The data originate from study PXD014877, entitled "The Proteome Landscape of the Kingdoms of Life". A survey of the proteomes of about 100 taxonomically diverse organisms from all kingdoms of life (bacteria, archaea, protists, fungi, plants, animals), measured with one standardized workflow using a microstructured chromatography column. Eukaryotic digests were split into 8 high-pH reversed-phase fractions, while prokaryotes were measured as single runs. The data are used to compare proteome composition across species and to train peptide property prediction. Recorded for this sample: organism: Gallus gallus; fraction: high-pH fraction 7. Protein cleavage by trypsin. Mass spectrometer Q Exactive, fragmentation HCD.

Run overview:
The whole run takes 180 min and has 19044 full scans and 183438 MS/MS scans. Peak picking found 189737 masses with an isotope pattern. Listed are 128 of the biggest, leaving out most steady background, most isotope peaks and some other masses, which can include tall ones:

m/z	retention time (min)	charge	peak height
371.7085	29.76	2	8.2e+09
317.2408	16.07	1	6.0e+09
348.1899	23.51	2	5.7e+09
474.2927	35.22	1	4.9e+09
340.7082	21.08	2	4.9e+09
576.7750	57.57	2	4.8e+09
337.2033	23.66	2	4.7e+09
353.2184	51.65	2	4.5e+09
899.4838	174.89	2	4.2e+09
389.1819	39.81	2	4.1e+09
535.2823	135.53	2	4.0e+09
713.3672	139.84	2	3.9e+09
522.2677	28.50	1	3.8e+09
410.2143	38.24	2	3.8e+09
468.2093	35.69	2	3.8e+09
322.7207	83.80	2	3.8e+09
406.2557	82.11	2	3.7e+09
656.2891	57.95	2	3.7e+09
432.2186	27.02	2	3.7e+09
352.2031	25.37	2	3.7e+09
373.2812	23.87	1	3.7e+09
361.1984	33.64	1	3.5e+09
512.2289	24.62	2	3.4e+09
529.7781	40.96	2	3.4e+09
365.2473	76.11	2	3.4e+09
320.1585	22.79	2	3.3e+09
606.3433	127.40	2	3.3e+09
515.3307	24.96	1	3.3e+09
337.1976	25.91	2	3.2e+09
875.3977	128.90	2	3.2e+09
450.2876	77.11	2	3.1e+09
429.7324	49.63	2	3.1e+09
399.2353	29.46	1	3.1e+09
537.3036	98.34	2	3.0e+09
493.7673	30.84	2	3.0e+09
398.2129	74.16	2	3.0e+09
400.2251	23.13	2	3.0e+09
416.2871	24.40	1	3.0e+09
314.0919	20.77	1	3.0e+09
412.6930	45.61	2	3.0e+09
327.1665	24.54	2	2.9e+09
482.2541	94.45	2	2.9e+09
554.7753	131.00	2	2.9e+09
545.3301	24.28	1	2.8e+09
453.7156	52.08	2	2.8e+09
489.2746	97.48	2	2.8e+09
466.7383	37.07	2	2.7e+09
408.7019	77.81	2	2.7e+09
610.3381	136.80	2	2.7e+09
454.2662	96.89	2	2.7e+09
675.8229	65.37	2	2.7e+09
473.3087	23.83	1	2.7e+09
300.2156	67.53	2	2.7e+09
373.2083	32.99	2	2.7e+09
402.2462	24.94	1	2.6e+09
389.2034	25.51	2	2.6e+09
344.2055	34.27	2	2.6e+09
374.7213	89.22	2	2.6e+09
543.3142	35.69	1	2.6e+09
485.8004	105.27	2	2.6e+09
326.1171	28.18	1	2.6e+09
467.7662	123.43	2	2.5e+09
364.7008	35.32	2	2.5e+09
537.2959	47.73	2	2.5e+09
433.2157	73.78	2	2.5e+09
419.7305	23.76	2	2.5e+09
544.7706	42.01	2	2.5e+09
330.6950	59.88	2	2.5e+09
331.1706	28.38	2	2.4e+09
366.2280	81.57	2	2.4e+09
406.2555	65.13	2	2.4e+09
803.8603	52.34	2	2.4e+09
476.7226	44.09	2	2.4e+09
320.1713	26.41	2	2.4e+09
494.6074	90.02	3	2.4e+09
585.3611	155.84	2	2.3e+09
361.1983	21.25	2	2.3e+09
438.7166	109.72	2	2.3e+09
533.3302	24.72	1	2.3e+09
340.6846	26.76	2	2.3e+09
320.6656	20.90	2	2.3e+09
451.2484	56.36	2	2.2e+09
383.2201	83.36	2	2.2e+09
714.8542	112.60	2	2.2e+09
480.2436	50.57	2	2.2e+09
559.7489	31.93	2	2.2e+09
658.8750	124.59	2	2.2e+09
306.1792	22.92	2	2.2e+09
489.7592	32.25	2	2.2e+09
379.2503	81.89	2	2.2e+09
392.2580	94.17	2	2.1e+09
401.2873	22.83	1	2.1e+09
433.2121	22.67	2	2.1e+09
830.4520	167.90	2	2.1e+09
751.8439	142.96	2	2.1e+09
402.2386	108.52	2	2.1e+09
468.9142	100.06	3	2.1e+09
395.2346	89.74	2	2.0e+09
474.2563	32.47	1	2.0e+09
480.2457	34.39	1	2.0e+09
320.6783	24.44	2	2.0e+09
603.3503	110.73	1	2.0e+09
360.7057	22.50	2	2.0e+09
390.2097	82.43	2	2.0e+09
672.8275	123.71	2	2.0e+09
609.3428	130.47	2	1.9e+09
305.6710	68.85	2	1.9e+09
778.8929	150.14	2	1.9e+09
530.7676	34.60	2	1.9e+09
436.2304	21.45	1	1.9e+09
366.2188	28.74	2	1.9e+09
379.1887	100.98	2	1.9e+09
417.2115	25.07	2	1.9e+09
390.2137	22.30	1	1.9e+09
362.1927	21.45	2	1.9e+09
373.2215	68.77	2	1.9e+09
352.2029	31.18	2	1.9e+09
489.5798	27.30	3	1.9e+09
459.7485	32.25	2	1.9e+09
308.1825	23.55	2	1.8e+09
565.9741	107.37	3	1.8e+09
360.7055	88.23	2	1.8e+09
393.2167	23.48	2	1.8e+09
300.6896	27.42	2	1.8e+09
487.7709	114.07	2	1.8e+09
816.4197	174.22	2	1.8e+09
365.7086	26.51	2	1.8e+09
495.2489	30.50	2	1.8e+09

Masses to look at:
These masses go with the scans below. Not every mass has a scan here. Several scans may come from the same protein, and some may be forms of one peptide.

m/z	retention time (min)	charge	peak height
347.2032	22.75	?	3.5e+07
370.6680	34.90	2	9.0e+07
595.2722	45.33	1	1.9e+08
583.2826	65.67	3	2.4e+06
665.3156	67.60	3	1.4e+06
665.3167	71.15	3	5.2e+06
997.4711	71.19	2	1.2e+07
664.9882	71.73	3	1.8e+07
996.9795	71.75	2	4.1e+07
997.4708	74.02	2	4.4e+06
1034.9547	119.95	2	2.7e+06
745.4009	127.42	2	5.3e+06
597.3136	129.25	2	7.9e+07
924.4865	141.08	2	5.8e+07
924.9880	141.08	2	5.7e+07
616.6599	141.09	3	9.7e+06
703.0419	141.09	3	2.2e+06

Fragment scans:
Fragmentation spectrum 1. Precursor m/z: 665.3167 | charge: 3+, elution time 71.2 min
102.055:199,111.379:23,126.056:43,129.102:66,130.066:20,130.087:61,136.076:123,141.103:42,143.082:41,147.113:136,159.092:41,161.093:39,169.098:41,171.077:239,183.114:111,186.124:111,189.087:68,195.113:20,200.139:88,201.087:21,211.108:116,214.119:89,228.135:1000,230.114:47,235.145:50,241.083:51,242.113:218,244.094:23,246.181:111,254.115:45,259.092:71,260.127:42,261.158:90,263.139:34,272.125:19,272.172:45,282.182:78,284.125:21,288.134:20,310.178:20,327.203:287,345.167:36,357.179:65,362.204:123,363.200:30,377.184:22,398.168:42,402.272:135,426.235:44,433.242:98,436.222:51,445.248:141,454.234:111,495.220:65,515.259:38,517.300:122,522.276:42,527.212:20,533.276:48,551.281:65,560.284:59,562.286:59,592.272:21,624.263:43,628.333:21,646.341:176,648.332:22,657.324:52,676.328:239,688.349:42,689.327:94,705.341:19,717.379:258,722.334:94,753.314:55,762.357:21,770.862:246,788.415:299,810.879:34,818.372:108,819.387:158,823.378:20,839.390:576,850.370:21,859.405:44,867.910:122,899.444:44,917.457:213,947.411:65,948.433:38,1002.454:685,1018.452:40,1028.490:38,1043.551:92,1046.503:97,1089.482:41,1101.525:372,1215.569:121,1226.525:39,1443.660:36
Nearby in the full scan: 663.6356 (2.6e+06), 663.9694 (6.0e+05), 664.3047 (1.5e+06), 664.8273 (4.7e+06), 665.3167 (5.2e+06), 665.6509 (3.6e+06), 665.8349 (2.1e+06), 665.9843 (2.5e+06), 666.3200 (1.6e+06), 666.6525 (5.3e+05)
Proposed sequence: TSAPPPPGNEEEAAEN(deam)GVVK, 99%
From: Pre-mRNA 3'-end-processing factor FIP1 (FIP1L1, A0A8V0YQ64)
Marked peaks: immonium E 102.06 | y1-H2O 129.10 | y1-NH3 130.09 | y1 147.11 | a2 161.09 | b2-H2O 171.08 | b2 189.09 | b3-H2O 242.11 | y2 246.18 | internal EAA-H2O 254.12 | b3 260.13 | internal EAA 272.13 | b4 357.18 | internal APPP 363.20 | internal PGNE 398.17 | y4 402.27 | a5 426.24 | b5-H2O 436.22 | b5 454.23 | internal PPGNE 495.22 | y5 517.30 | internal PGNEE 527.21 | b6-H2O 533.28 | b6 551.28 | internal PPPPGN 560.28 | internal PPPGNE 592.27 | internal PPGNEE 624.26 | y6-H2O 628.33 | y6 646.34 | b7 648.33 | y7 717.38 | y14 2+ 722.33 | y15-NH3 2+ 762.36 | y15 2+ 770.86 | y8 788.42 | y16-NH3 2+ 810.88 | b9 819.39 | y17-NH3 2+ 859.41 | y17 2+ 867.91 | y9-H2O 899.44 | y9 917.46 | b10 948.43 | y10-H2O 1028.49 | y10 1046.50 | y14 1443.66

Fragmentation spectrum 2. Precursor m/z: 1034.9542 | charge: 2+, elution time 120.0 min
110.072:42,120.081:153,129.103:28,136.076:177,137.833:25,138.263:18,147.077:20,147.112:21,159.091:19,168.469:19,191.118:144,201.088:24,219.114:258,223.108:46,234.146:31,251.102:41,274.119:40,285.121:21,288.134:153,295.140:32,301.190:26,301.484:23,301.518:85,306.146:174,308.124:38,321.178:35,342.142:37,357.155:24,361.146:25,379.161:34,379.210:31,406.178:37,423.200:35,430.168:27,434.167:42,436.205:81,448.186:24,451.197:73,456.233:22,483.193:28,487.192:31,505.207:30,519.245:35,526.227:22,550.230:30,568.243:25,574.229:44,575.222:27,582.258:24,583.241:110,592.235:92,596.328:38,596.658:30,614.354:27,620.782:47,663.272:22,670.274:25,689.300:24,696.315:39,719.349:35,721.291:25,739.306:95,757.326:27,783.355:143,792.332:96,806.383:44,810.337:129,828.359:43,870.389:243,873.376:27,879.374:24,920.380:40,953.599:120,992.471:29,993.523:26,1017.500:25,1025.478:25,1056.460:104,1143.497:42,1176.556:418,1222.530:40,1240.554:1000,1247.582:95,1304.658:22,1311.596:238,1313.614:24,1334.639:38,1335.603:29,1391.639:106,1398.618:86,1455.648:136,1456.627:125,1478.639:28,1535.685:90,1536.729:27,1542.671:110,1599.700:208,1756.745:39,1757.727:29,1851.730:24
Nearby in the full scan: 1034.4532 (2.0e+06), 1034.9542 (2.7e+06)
Proposed sequence: AFSYGSGSAPSWSSLM(ox)DSSK selected as M+1, 99%
From: Pre-mRNA 3'-end-processing factor FIP1 (FIP1L1, A0A8V0YQ64)
Marked peaks: immonium F 120.08 | y1-H2O 129.10 | immonium Y 136.08 | y1 147.11 | immonium W 159.09 | a2 191.12 | b2 219.11 | internal SY-CO 223.11 | y2 234.15 | internal SY 251.10 | internal SW 274.12 | b3-H2O 288.13 | b3 306.15 | internal SYG 308.12 | y3 321.18 | y4 436.21 | internal SWSS 448.19 | b4-H2O 451.20 | y5-CH4SO 519.25 | b5 526.23 | y5 583.24 | y11 2+ 620.78 | b7 670.27 | y6 696.32 | b8-H2O 739.31 | b8 757.33 | y7 783.36 | b9-H2O 810.34 | b9 828.36 | y8 870.39 | y17-NH3 2+ 873.38 | y9-CH4SO 992.47 | y9 1056.46 | y10 1143.50 | y11-CH4SO 1176.56 | y11-H2O 1222.53 | y11 1240.55 | y12 1311.60 | y14-CH4SO 1391.64 | y13 1398.62 | y14 1455.65 | y15 1542.67 | y16 1599.70

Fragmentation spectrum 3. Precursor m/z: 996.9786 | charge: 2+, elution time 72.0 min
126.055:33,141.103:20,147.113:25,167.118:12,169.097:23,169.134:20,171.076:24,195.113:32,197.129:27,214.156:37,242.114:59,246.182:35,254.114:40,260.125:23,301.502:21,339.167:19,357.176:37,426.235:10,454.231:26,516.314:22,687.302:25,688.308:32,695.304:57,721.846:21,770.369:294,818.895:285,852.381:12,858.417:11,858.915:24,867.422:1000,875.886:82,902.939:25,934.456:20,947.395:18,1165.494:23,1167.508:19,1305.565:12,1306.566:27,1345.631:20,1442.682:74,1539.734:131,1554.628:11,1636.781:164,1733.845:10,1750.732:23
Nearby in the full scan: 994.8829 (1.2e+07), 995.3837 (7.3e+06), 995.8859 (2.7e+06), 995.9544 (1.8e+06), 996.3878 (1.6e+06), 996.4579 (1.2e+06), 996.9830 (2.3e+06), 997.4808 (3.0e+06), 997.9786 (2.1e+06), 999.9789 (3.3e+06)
Compared with scan 1, this peptide measures about 0.99 Da lighter. The peaks in common include that scan's b3, b4, b5, y1 and y2. Moved by the same mass, divided by the ion's charge: that scan's y5 to 516.31, y14 to 1442.68, y14 2+ to 721.85, y15 2+ to 770.37, y17 2+ to 867.42.
Proposed sequence: TSAPPPPGNEEEAAENGVVK, 90%
From: Pre-mRNA 3'-end-processing factor FIP1 (FIP1L1, A0A8V0YQ64)
Marked peaks: internal AP-CO 141.10 | y1 147.11 | internal PP-CO 167.12 | internal AP 169.10 | b2-H2O 171.08 | internal PP 195.11 | b3-H2O 242.11 | y2 246.18 | b3 260.13 | b4-H2O 339.17 | b4 357.18 | a5 426.24 | b5 454.23 | y5 516.31 | y14 2+ 721.85 | y15 2+ 770.37 | y16 2+ 818.90 | y17-H2O 2+ 858.42 | y17-NH3 2+ 858.92 | y17 2+ 867.42 | y18 2+ 902.94 | y13 1345.63 | y14 1442.68 | y15 1539.73 | y16 1636.78 | y17 1733.85

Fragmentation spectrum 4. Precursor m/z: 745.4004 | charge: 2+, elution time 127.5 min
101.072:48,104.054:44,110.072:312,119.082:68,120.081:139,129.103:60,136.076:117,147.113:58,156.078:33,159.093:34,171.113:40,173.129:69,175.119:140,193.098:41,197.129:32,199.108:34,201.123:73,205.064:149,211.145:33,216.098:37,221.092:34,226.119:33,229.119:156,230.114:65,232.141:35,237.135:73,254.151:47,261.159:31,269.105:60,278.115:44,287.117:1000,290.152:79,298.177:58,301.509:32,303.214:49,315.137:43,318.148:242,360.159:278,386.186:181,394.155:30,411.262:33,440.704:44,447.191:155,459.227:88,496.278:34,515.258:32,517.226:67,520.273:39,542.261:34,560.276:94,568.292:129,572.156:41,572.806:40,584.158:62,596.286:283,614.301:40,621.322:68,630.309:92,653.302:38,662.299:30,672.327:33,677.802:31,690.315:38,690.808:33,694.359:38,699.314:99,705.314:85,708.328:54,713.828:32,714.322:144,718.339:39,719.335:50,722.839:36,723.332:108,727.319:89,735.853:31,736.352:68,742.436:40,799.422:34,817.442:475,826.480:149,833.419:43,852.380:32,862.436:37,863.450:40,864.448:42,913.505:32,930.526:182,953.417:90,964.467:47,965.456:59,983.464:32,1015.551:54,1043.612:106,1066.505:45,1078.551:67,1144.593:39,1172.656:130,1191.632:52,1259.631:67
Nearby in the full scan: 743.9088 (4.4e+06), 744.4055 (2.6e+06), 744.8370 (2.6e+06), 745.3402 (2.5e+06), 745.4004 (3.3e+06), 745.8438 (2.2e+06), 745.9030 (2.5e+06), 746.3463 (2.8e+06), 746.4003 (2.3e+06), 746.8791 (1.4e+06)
Proposed sequence: M(ox)GLEILPVTSATNK, 99%
From: Pre-mRNA 3'-end-processing factor FIP1 (FIP1L1, A0A8V0YQ64)
Marked peaks: immonium M 104.05 | y1-H2O 129.10 | y1 147.11 | b2 205.06 | b3-CH4SO 254.15 | y2 261.16 | a3 290.15 | internal PVT 298.18 | b3 318.15 | internal LPVT 411.26 | b4 447.19 | b5-CH4SO 496.28 | y5 520.27 | b5-H2O 542.26 | b5 560.28 | y6 621.32 | y8 817.44 | y9-NH3 913.51 | y9 930.53 | y10 1043.61 | y11 1172.66

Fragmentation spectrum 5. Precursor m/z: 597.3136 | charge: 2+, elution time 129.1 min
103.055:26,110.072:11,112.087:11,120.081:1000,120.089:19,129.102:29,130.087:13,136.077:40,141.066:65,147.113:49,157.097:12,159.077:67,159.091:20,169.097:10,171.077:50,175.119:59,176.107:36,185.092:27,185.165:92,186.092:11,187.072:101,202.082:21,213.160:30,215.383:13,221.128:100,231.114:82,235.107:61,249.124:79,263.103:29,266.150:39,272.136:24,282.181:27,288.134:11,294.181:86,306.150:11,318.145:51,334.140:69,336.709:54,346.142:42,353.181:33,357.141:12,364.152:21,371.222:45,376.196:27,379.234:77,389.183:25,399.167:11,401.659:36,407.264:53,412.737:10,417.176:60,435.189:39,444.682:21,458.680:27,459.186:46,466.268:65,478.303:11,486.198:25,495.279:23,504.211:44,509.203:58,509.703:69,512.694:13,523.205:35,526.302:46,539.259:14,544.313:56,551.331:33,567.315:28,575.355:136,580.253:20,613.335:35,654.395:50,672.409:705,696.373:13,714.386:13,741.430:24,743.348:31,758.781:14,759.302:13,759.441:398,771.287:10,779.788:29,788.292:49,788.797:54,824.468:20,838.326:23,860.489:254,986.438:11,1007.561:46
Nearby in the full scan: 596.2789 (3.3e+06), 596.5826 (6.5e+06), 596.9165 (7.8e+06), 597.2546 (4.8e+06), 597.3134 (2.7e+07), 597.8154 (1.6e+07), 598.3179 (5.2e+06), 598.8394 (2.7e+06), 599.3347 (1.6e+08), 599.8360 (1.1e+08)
Proposed sequence: ADFTSPPALFK, 99%
From: Pre-mRNA 3'-end-processing factor FIP1 (FIP1L1, A0A8V0YQ64)
Marked peaks: immonium F 120.08 | y1-H2O 129.10 | y1-NH3 130.09 | y1 147.11 | internal SP-CO 157.10 | a2 159.08 | internal PA 169.10 | internal SP 185.09 | b2 187.07 | internal FT-CO 221.13 | internal FT-H2O 231.11 | internal DF-CO 235.11 | internal FT 249.12 | internal DF 263.10 | internal PPA 266.15 | internal PAL 282.18 | y2 294.18 | b3 334.14 | y6 2+ 336.71 | internal DFT-H2O 346.14 | internal SPPA 353.18 | internal DFT 364.15 | y7-H2O 2+ 371.22 | internal PPAL 379.23 | y3 407.26 | b4-H2O 417.18 | b4 435.19 | y4 478.30 | y9-H2O 2+ 495.28 | b5-H2O 504.21 | internal PPALF 526.30 | y5 575.36 | y6 672.41 | y7-H2O 741.43 | y7 759.44 | y8 860.49 | y9 1007.56

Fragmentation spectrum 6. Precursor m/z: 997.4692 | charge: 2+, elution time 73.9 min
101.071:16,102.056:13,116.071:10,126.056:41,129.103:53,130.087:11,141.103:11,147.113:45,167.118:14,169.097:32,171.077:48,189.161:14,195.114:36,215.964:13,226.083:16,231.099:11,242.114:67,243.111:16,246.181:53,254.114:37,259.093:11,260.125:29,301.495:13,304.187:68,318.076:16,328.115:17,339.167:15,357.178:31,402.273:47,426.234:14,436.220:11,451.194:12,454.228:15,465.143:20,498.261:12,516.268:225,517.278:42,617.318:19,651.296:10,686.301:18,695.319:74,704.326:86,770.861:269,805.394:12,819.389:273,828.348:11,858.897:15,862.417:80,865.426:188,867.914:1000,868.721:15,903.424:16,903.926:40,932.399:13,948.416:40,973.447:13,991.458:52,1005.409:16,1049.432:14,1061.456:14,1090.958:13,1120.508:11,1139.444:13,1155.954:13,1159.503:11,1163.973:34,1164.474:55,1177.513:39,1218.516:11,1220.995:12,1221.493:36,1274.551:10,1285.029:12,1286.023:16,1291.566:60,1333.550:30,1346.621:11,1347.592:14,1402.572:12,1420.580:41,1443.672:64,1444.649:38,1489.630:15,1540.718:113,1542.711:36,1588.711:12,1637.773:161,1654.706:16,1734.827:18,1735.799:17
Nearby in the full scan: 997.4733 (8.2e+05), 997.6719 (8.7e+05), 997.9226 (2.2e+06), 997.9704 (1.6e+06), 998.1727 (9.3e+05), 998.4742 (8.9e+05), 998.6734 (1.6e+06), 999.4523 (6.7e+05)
The same neutral mass as scan 1, in a different charge state, but 3 min later. A modification may sit on another residue here, which would move the fragments between the two sites. The peaks in common include that scan's b4, b5, y1, y2, y4, y14, y15 2+ and y17 2+.
Proposed sequence: TSAPPPPGN(deam)EEEAAENGVVK, 70%
From: Pre-mRNA 3'-end-processing factor FIP1 (FIP1L1, A0A8V0YQ64), if the peptide is right
Marked peaks: immonium E 102.06 | y1-H2O 129.10 | y1-NH3 130.09 | internal AP-CO 141.10 | y1 147.11 | internal PP-CO 167.12 | internal AP 169.10 | b2-H2O 171.08 | internal PP 195.11 | internal EE-CO 231.10 | b3-H2O 242.11 | y2 246.18 | internal EE 259.09 | b3 260.13 | b4-H2O 339.17 | b4 357.18 | y4 402.27 | a5 426.23 | b5-H2O 436.22 | b5 454.23 | y15 2+ 770.86 | y16 2+ 819.39 | y17 2+ 867.91 | y18 2+ 903.42 | b10-NH3 932.40 | b11-NH3 1061.46 | y13 1346.62 | y14 1443.67 | y15 1540.72 | y16 1637.77 | y17 1734.83

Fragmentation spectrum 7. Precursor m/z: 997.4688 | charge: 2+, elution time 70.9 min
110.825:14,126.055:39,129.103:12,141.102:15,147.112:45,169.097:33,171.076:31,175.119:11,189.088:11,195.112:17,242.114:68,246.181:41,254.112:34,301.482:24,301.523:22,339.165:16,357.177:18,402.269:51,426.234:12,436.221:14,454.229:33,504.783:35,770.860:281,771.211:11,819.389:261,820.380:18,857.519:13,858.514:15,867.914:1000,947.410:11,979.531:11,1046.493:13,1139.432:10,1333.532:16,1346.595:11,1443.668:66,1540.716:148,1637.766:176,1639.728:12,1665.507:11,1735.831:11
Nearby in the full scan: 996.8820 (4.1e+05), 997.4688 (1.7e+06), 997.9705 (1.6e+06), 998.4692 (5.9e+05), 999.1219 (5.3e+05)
Same neutral mass as scan 1, at another charge and at about the same time. A modification may sit on another residue here, which would move the fragments between the two sites. Shared peaks include scan 1's b4, b5, y1, y2, y4, y14, y15 2+ and y17 2+.
Proposed sequence: TSAPPPPGN(deam)EEEAAENGVVK, 60%; else TSAPPPPGNEEEAAEN(deam)GVVK, 30%
The site of the modification is ambiguous.
From: Pre-mRNA 3'-end-processing factor FIP1 (FIP1L1, A0A8V0YQ64)
Marked peaks (first sequence): y1-H2O 129.10 | internal AP-CO 141.10 | y1 147.11 | internal AP 169.10 | b2-H2O 171.08 | b2 189.09 | internal PP 195.11 | b3-H2O 242.11 | y2 246.18 | b4-H2O 339.17 | b4 357.18 | y4 402.27 | a5 426.23 | b5-H2O 436.22 | b5 454.23 | y15 2+ 770.86 | y16 2+ 819.39 | b9 820.38 | y17 2+ 867.91 | y13 1346.60 | y14 1443.67 | y15 1540.72 | y16 1637.77

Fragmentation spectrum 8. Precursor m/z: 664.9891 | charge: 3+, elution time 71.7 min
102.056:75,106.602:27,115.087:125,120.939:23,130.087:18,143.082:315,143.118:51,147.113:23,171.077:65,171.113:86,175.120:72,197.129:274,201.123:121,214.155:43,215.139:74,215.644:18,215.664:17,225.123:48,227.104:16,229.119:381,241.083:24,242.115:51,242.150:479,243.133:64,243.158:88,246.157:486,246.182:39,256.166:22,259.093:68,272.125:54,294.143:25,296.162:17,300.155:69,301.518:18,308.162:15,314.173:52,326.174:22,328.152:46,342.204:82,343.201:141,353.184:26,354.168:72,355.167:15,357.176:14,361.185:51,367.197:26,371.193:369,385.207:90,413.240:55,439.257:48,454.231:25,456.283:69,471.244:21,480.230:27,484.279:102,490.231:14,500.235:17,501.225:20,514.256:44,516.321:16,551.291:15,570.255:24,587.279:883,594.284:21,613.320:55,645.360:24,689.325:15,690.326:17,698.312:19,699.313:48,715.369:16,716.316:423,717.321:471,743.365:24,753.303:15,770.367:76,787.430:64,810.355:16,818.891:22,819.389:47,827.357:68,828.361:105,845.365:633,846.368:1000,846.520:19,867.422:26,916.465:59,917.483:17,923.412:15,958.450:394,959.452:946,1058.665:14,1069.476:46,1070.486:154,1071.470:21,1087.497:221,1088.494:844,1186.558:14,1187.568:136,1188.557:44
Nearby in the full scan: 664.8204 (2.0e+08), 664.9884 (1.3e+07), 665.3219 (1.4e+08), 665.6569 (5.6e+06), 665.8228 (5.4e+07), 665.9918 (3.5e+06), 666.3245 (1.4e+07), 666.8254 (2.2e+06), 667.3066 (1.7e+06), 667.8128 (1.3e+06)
Same neutral mass as scan 3, at another charge and at about the same time. The peaks in common include scan 3's b4, b5, y1, y2, y5, y15 2+, y16 2+ and y17 2+.
Proposed sequence: TSAPPPPGNEEEAAENGVVK, 90%
From: Pre-mRNA 3'-end-processing factor FIP1 (FIP1L1, A0A8V0YQ64)
Marked peaks: immonium E 102.06 | y1-NH3 130.09 | y1 147.11 | b2-H2O 171.08 | b3-H2O 242.12 | y2 246.18 | y6-H2O 2+ 314.17 | b4 357.18 | y8-H2O 2+ 385.21 | b5 454.23 | y10-H2O 2+ 514.26 | y5 516.32 | b6 551.29 | y6 645.36 | y15 2+ 770.37 | y8 787.43 | y16 2+ 818.89 | b9 819.39 | y17 2+ 867.42 | y9 916.47
Looks chimeric with: AAVELEEPEDAR/2 at m/z 664.82, with b2 143.08 | y1 175.12 | b3 242.15 | y2 246.16 | y3 361.19 | b4 371.19 | b5 484.28 | y5 587.28 | b6 613.32 | y7 845.37 | y8 958.45 | y9 1087.50 | y10 1186.56

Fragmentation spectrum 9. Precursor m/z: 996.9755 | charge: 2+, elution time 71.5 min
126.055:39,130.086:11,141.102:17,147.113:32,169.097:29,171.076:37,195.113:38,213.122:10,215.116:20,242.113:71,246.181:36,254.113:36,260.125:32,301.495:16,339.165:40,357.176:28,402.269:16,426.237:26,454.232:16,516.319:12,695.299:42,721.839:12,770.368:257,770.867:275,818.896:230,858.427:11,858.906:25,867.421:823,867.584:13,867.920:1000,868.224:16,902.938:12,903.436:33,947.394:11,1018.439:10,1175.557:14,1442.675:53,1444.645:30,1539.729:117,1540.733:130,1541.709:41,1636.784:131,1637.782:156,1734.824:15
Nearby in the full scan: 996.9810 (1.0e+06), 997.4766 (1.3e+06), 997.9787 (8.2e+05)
The same precursor as scan 3. Recurring here: that scan's y14, y14 2+, y15, y15 2+, y16, y16 2+, y17 2+ and y18 2+.
Proposed sequence: TSAPPPPGNEEEAAENGVVK, 90%
From: Pre-mRNA 3'-end-processing factor FIP1 (FIP1L1, A0A8V0YQ64)
Marked peaks: y1-NH3 130.09 | internal AP-CO 141.10 | y1 147.11 | internal AP 169.10 | b2-H2O 171.08 | internal PP 195.11 | b3-H2O 242.11 | y2 246.18 | b3 260.13 | b4-H2O 339.17 | b4 357.18 | y4 402.27 | a5 426.24 | b5 454.23 | y5 516.32 | y14 2+ 721.84 | y15 2+ 770.37 | y15 2+ isotope 770.87 | y16 2+ 818.90 | y17-NH3 2+ 858.91 | y17 2+ 867.42 | y17 2+ isotope 867.92 | y18 2+ 902.94 | y14 1442.68 | y15 1539.73 | y15 isotope 1540.73 | y16 1636.78 | y16 isotope 1637.78

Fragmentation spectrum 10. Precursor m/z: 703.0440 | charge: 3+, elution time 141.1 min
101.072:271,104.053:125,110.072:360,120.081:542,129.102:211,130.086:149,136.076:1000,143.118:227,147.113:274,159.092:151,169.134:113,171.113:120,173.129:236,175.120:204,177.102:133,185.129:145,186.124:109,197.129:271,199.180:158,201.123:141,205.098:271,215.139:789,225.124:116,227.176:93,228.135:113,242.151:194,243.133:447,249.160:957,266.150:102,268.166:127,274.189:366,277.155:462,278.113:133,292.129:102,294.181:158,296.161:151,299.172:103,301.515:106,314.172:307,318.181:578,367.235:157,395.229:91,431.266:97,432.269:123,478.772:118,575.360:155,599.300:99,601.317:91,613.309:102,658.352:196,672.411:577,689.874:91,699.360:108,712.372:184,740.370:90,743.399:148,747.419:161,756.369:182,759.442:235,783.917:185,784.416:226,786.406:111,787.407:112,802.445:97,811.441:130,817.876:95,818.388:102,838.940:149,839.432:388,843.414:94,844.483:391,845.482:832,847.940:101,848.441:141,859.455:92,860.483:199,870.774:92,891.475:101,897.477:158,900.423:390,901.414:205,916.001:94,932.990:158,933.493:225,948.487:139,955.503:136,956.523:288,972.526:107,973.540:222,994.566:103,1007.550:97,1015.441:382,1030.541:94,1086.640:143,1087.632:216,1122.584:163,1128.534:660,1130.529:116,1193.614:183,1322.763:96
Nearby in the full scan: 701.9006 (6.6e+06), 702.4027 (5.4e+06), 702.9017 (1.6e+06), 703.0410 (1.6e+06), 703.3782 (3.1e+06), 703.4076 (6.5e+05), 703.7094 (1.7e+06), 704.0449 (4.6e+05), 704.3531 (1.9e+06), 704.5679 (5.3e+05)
Compared with scan 5, this peptide measures about 913.50 Da heavier. Recurring here: scan 5's y1, y2, y5, y6, y7, y8 and y9.
Proposed sequence: ELAVQSTK(cam)ADFTSPPALFK, 75%
From: Pre-mRNA 3'-end-processing factor FIP1 (FIP1L1, A0A8V0YQ64), if the peptide is right
Marked peaks: immonium Q 101.07 | immonium F 120.08 | y1-H2O 129.10 | y1-NH3 130.09 | y1 147.11 | a2 215.14 | b2-H2O 225.12 | b2 243.13 | internal PPA 266.15 | y2-NH3 277.16 | y2 294.18 | b3-H2O 296.16 | internal AVQ 299.17 | b3 314.17 | b4-H2O 395.23 | y5 575.36 | y6 672.41 | y12 2+ 689.87 | y7 759.44 | y14 2+ 783.92 | y14 2+ isotope 784.42 | y15-H2O 2+ 838.94 | y15-NH3 2+ 839.43 | y15 2+ 847.94 | y15 2+ isotope 848.44 | y8 860.48 | y16 2+ 897.48 | y17 2+ 932.99 | y17 2+ isotope 933.49 | y9 1007.55 | y10 1122.58 | y11 1193.61

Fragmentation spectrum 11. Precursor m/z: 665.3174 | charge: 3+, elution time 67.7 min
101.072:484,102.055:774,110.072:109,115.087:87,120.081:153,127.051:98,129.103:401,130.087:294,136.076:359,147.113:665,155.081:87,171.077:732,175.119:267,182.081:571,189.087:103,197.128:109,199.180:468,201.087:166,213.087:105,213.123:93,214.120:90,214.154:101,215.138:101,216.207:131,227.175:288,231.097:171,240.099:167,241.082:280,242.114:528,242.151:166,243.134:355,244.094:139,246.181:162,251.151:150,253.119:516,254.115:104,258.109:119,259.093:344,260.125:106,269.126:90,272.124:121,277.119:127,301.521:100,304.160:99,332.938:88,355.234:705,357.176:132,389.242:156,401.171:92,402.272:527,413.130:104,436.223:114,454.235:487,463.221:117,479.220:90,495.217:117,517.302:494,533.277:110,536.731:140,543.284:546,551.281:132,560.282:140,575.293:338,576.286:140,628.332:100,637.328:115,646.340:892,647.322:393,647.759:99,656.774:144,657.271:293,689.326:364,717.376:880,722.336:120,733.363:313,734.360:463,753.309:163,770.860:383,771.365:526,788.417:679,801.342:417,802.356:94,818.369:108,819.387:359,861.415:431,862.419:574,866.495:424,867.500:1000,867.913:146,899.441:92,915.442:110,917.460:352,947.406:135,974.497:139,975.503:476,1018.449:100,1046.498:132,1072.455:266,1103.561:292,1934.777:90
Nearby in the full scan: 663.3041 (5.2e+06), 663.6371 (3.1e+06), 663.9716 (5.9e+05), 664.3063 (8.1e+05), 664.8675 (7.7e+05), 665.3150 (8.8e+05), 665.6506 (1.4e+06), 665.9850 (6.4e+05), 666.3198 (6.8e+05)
Same precursor as scan 1, but 3 min earlier. Recurring here: scan 1's y6, y7, y8, y9, y10, y14 2+, y15 2+ and y17 2+.
Proposed sequence: TSAPPPPGNEEEAAEN(deam)GVVK, 99%
From: Pre-mRNA 3'-end-processing factor FIP1 (FIP1L1, A0A8V0YQ64)
Marked peaks: immonium E 102.06 | y1-H2O 129.10 | y1-NH3 130.09 | y1 147.11 | b2-H2O 171.08 | b2 189.09 | b3-H2O 242.11 | y2 246.18 | internal EAA-H2O 254.12 | b3 260.13 | internal PGN 269.13 | internal EAA 272.12 | b4 357.18 | y4 402.27 | b5-H2O 436.22 | b5 454.24 | internal PPGNE 495.22 | y5 517.30 | b6-H2O 533.28 | b6 551.28 | internal PPPPGN 560.28 | y6-H2O 628.33 | y6 646.34 | y7 717.38 | y14 2+ 722.34 | y15 2+ 770.86 | y15 2+ isotope 771.37 | y8 788.42 | y17 2+ 867.91 | y9-H2O 899.44 | y9 917.46 | y10 1046.50

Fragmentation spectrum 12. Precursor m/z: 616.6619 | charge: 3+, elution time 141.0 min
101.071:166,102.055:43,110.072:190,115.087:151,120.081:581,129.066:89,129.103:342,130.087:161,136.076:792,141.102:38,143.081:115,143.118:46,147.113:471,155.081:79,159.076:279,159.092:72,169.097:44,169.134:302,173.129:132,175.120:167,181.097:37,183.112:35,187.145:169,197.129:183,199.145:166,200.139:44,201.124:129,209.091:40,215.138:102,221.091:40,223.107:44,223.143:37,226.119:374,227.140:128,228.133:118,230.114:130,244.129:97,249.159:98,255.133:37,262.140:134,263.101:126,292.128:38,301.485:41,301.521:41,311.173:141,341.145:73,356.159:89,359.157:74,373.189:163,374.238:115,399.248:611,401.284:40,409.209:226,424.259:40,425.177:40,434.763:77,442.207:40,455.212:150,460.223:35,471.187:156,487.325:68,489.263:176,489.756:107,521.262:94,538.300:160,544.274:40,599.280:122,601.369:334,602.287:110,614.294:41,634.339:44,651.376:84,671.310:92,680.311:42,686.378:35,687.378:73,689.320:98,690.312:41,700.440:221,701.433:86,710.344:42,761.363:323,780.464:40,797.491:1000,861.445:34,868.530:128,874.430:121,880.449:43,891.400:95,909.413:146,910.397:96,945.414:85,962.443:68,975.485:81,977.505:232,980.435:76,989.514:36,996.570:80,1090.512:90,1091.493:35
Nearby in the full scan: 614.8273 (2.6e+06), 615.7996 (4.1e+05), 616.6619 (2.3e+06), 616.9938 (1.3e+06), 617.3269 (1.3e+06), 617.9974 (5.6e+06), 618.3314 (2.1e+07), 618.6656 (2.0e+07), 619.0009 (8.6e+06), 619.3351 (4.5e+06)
Proposed sequence: TGAPQFSYGAAPVNLNIK, 99%
From: Pre-mRNA 3'-end-processing factor FIP1 (FIP1L1, A0A8V0YQ64)
Marked peaks: immonium Q 101.07 | internal AA-CO 115.09 | immonium F 120.08 | internal GA 129.07 | y1-H2O 129.10 | y1-NH3 130.09 | immonium Y 136.08 | internal AP-CO 141.10 | internal AA 143.08 | y1 147.11 | b2 159.08 | internal AP 169.10 | internal PV-CO 169.13 | internal PV 197.13 | internal NL-CO 200.14 | internal YG 221.09 | internal PQ 226.12 | internal NL 228.13 | b3 230.11 | internal YGA 292.13 | internal PVN 311.17 | internal PQF 373.19 | y3 374.24 | y7 2+ 399.25 | internal PVNL 424.26 | y8 2+ 434.76 | internal PQFS 460.22 | y4 487.33 | internal PVNLN 538.30 | y5 601.37 | b6 602.29 | b7-H2O 671.31 | b7 689.32 | y6 700.44 | y7-NH3 780.46 | y7 797.49 | y8 868.53 | b9-H2O 891.40 | b9 909.41 | b10-H2O 962.44 | b10 980.44 | y10 996.57

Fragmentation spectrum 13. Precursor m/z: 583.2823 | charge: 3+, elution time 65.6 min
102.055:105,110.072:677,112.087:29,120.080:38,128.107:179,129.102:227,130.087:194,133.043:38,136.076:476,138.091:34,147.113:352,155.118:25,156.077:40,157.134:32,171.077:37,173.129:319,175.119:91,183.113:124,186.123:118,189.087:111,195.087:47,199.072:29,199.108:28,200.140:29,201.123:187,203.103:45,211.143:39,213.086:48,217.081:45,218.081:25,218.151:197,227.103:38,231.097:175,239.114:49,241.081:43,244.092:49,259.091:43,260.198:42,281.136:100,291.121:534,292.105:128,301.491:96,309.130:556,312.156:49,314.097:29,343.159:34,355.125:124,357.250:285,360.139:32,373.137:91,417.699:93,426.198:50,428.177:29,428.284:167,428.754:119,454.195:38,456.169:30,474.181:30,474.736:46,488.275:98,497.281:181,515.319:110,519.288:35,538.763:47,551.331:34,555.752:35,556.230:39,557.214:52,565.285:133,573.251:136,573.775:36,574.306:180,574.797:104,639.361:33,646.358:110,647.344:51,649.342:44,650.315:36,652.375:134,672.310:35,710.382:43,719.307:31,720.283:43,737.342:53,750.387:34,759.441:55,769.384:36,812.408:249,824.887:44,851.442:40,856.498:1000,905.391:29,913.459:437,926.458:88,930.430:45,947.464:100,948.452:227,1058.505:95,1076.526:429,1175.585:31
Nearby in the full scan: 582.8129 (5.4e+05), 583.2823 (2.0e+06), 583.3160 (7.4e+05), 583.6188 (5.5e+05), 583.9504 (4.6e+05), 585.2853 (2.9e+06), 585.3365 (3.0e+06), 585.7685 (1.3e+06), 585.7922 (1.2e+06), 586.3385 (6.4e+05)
Proposed sequence: VTEENVYTC(cam)TGHPLK, 99%
From: Activator 1 subunit 5 (RFC5, A0A8V0X773)
Marked peaks: immonium E 102.06 | immonium H 110.07 | y1-H2O 129.10 | y1-NH3 130.09 | immonium C(cam) 133.04 | immonium Y 136.08 | y1 147.11 | a2 173.13 | b2-H2O 183.11 | b2 201.12 | y2 260.20 | b3-H2O 312.16 | internal ENV 343.16 | internal EEN-H2O 355.13 | y3 357.25 | internal TEE 360.14 | internal EEN 373.14 | internal C(cam)TGH 456.17 | internal TEEN 474.18 | y9 2+ 538.76 | y5 551.33 | b5-NH3 556.23 | b5 573.25 | y6 652.38 | y7 812.41 | y14 2+ 824.89 | y8 913.46 | y9-H2O 1058.51 | y9 1076.53 | y10 1175.59

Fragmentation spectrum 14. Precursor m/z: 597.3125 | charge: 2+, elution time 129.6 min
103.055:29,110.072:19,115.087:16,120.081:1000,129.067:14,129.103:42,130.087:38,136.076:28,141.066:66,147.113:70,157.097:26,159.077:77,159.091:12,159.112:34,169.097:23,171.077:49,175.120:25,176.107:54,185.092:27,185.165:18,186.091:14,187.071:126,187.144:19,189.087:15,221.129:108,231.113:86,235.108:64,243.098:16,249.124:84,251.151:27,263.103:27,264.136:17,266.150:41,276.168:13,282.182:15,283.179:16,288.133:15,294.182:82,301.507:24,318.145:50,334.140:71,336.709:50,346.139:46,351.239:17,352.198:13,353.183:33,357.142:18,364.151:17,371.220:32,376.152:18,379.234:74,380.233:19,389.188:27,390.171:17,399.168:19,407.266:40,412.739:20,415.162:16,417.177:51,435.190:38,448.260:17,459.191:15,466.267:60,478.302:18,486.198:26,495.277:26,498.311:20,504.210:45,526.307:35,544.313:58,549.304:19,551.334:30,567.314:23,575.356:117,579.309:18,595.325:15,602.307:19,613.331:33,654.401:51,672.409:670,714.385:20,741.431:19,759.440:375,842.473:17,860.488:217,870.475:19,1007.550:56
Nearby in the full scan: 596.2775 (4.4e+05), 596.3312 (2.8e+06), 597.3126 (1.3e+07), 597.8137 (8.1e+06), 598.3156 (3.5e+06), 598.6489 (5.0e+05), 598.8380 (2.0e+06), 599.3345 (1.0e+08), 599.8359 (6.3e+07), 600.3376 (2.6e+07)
The same precursor as scan 5. Shared peaks include that scan's y3, y4, y5, y6, y6 2+, y7, y8 and y9.
Proposed sequence: ADFTSPPALFK, 99%
From: Pre-mRNA 3'-end-processing factor FIP1 (FIP1L1, A0A8V0YQ64)
Marked peaks: immonium F 120.08 | y1-H2O 129.10 | y1-NH3 130.09 | y1 147.11 | internal SP-CO 157.10 | a2 159.08 | internal PA 169.10 | internal TS-H2O 171.08 | internal SP 185.09 | b2 187.07 | internal TS 189.09 | internal FT-CO 221.13 | internal FT-H2O 231.11 | internal DF-CO 235.11 | internal FT 249.12 | internal DF 263.10 | internal PPA 266.15 | internal PAL 282.18 | y2 294.18 | b3 334.14 | y6 2+ 336.71 | internal DFT-H2O 346.14 | internal SPPA 353.18 | internal DFT 364.15 | y7-H2O 2+ 371.22 | internal PPAL 379.23 | y3 407.27 | b4-H2O 417.18 | b4 435.19 | y4 478.30 | y9-H2O 2+ 495.28 | b5-H2O 504.21 | internal PPALF 526.31 | y5 575.36 | y6 672.41 | y7-H2O 741.43 | y7 759.44 | y8-H2O 842.47 | y8 860.49 | y9 1007.55

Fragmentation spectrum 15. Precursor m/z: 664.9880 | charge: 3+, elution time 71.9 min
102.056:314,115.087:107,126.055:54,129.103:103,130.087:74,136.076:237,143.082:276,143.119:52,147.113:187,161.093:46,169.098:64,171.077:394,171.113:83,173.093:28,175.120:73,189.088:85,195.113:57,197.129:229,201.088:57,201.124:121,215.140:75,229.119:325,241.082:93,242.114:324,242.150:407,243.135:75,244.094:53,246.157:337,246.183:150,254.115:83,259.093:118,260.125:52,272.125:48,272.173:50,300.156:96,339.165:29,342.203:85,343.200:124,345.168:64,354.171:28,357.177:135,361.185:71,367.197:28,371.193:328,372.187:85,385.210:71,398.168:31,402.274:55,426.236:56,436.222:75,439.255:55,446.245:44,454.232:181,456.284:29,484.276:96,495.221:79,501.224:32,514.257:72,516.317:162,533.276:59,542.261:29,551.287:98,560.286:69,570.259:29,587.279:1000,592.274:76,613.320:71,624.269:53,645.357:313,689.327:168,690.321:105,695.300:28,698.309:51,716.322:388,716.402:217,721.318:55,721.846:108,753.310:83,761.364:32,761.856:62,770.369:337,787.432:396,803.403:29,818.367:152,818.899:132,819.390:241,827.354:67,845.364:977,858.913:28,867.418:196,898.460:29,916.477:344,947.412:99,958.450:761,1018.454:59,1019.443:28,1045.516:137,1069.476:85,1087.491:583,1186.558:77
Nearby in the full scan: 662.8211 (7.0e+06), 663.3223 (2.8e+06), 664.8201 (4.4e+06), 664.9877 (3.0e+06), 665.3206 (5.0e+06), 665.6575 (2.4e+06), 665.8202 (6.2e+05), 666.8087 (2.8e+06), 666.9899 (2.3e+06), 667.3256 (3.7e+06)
Same neutral mass as scan 3, in a different charge state and at about the same time. Recurring here: scan 3's b5, y1, y2, y5, y14 2+, y15 2+, y16 2+ and y17 2+.
Proposed sequence: TSAPPPPGNEEEAAENGVVK, 99%
From: Pre-mRNA 3'-end-processing factor FIP1 (FIP1L1, A0A8V0YQ64)
Marked peaks: immonium E 102.06 | y1-H2O 129.10 | y1-NH3 130.09 | y1 147.11 | a2 161.09 | b2-H2O 171.08 | b2 189.09 | b3-H2O 242.11 | y2 246.18 | internal EAA-H2O 254.12 | b3 260.13 | internal EAA 272.13 | b4-H2O 339.17 | b4 357.18 | y8-H2O 2+ 385.21 | internal PGNE 398.17 | y4 402.27 | a5 426.24 | b5-H2O 436.22 | internal PPPPG 446.25 | b5 454.23 | internal PPGNE 495.22 | y10-H2O 2+ 514.26 | y5 516.32 | b6-H2O 533.28 | b6 551.29 | internal PPPPGN 560.29 | internal PPPGNE 592.27 | internal PPGNEE 624.27 | y6 645.36 | y7 716.40 | y14 2+ 721.85 | y15-H2O 2+ 761.36 | y15-NH3 2+ 761.86 | y15 2+ 770.37 | y8 787.43 | y16 2+ 818.90 | b9 819.39 | y17-NH3 2+ 858.91 | y17 2+ 867.42 | y9-H2O 898.46 | y9 916.48 | y10 1045.52
Looks chimeric with: AAVELEEPEDAR/2 at m/z 664.82, with b2 143.08 | y1 175.12 | b3 242.15 | y2 246.16 | y3 361.19 | b4 371.19 | b5 484.28 | y5 587.28 | b6 613.32 | y6 716.32 | y7 845.36 | y8 958.45 | y9 1087.49 | y10 1186.56

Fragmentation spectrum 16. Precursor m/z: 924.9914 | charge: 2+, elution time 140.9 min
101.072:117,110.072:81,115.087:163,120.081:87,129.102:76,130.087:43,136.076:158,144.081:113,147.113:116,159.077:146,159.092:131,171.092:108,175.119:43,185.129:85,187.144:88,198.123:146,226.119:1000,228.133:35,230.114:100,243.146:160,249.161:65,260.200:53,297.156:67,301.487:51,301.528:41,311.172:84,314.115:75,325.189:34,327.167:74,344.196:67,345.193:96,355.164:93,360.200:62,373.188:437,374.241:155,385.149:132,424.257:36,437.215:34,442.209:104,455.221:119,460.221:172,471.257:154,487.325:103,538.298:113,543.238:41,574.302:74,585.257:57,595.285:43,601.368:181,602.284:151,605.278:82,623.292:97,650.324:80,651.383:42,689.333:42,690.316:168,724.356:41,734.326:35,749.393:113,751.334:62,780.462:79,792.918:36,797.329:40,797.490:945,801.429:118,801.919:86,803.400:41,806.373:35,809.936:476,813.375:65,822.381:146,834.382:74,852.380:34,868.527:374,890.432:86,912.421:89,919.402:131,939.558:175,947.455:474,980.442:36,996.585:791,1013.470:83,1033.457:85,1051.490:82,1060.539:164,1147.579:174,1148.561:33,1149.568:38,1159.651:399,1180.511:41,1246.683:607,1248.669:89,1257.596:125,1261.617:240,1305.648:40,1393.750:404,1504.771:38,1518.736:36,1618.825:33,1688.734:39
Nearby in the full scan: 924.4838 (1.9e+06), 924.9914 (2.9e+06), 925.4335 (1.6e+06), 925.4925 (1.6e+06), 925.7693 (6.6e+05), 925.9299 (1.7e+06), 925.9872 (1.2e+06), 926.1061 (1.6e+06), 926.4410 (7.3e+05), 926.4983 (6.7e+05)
Proposed sequence: TGAPQFSYGAAPVNLNIK selected as M+1, 99%
From: Pre-mRNA 3'-end-processing factor FIP1 (FIP1L1, A0A8V0YQ64)
Marked peaks: immonium Q 101.07 | immonium F 120.08 | y1-H2O 129.10 | y1-NH3 130.09 | immonium Y 136.08 | y1 147.11 | b2 159.08 | internal PQ-CO 198.12 | internal PQ 226.12 | internal NL 228.13 | b3 230.11 | y2 260.20 | internal APQ 297.16 | internal PVN 311.17 | b4 327.17 | internal PQF 373.19 | y3 374.24 | internal PVNL 424.26 | b5-H2O 437.22 | b5 455.22 | internal PQFS 460.22 | y4 487.33 | internal PVNLN 538.30 | y5 601.37 | internal PVNLNI 651.38 | b7 689.33 | y7-NH3 780.46 | y7 797.49 | y15-NH3 2+ 801.43 | y15 2+ 809.94 | b8-H2O 834.38 | y8 868.53 | y9 939.56 | b10 980.44 | y10 996.59 | b11 1051.49 | y11 1159.65 | y12 1246.68 | y13 1393.75 | y14-NH3 1504.77

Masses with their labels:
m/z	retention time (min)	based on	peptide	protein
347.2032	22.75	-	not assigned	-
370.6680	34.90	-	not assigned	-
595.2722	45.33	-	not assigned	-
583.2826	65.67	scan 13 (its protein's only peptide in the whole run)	VTEENVYTC(cam)TGHPLK	RFC5 (rests on one peptide)
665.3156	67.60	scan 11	TSAPPPPGNEEEAAEN(deam)GVVK	FIP1L1
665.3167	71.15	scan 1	TSAPPPPGNEEEAAEN(deam)GVVK	FIP1L1
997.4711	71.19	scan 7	TSAPPPPGN(deam)EEEAAENGVVK (site uncertain)	FIP1L1
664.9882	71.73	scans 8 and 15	TSAPPPPGNEEEAAENGVVK	FIP1L1
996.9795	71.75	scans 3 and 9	TSAPPPPGNEEEAAENGVVK	FIP1L1
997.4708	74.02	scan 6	TSAPPPPGN(deam)EEEAAENGVVK (uncertain)	FIP1L1, if the peptide is right
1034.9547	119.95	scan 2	AFSYGSGSAPSWSSLM(ox)DSSK selected as M+1	FIP1L1
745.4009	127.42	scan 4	M(ox)GLEILPVTSATNK	FIP1L1
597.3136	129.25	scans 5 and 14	ADFTSPPALFK	FIP1L1
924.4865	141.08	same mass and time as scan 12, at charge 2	TGAPQFSYGAAPVNLNIK	FIP1L1
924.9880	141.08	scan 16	TGAPQFSYGAAPVNLNIK selected as M+1	FIP1L1
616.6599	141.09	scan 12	TGAPQFSYGAAPVNLNIK	FIP1L1
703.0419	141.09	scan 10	ELAVQSTK(cam)ADFTSPPALFK (uncertain)	FIP1L1, if the peptide is right

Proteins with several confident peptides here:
- Scans 1, 2, 3, 4, 5, 7, 8, 9, 11, 12, 14, 15 and 16: 5 peptides of Pre-mRNA 3'-end-processing factor FIP1 (FIP1L1, A0A8V0YQ64). These scans cover residues 40-59, 89-106, 181-194, 216-226 and 361-380 of its 527 residues. Scans 6 and 10 may belong here too.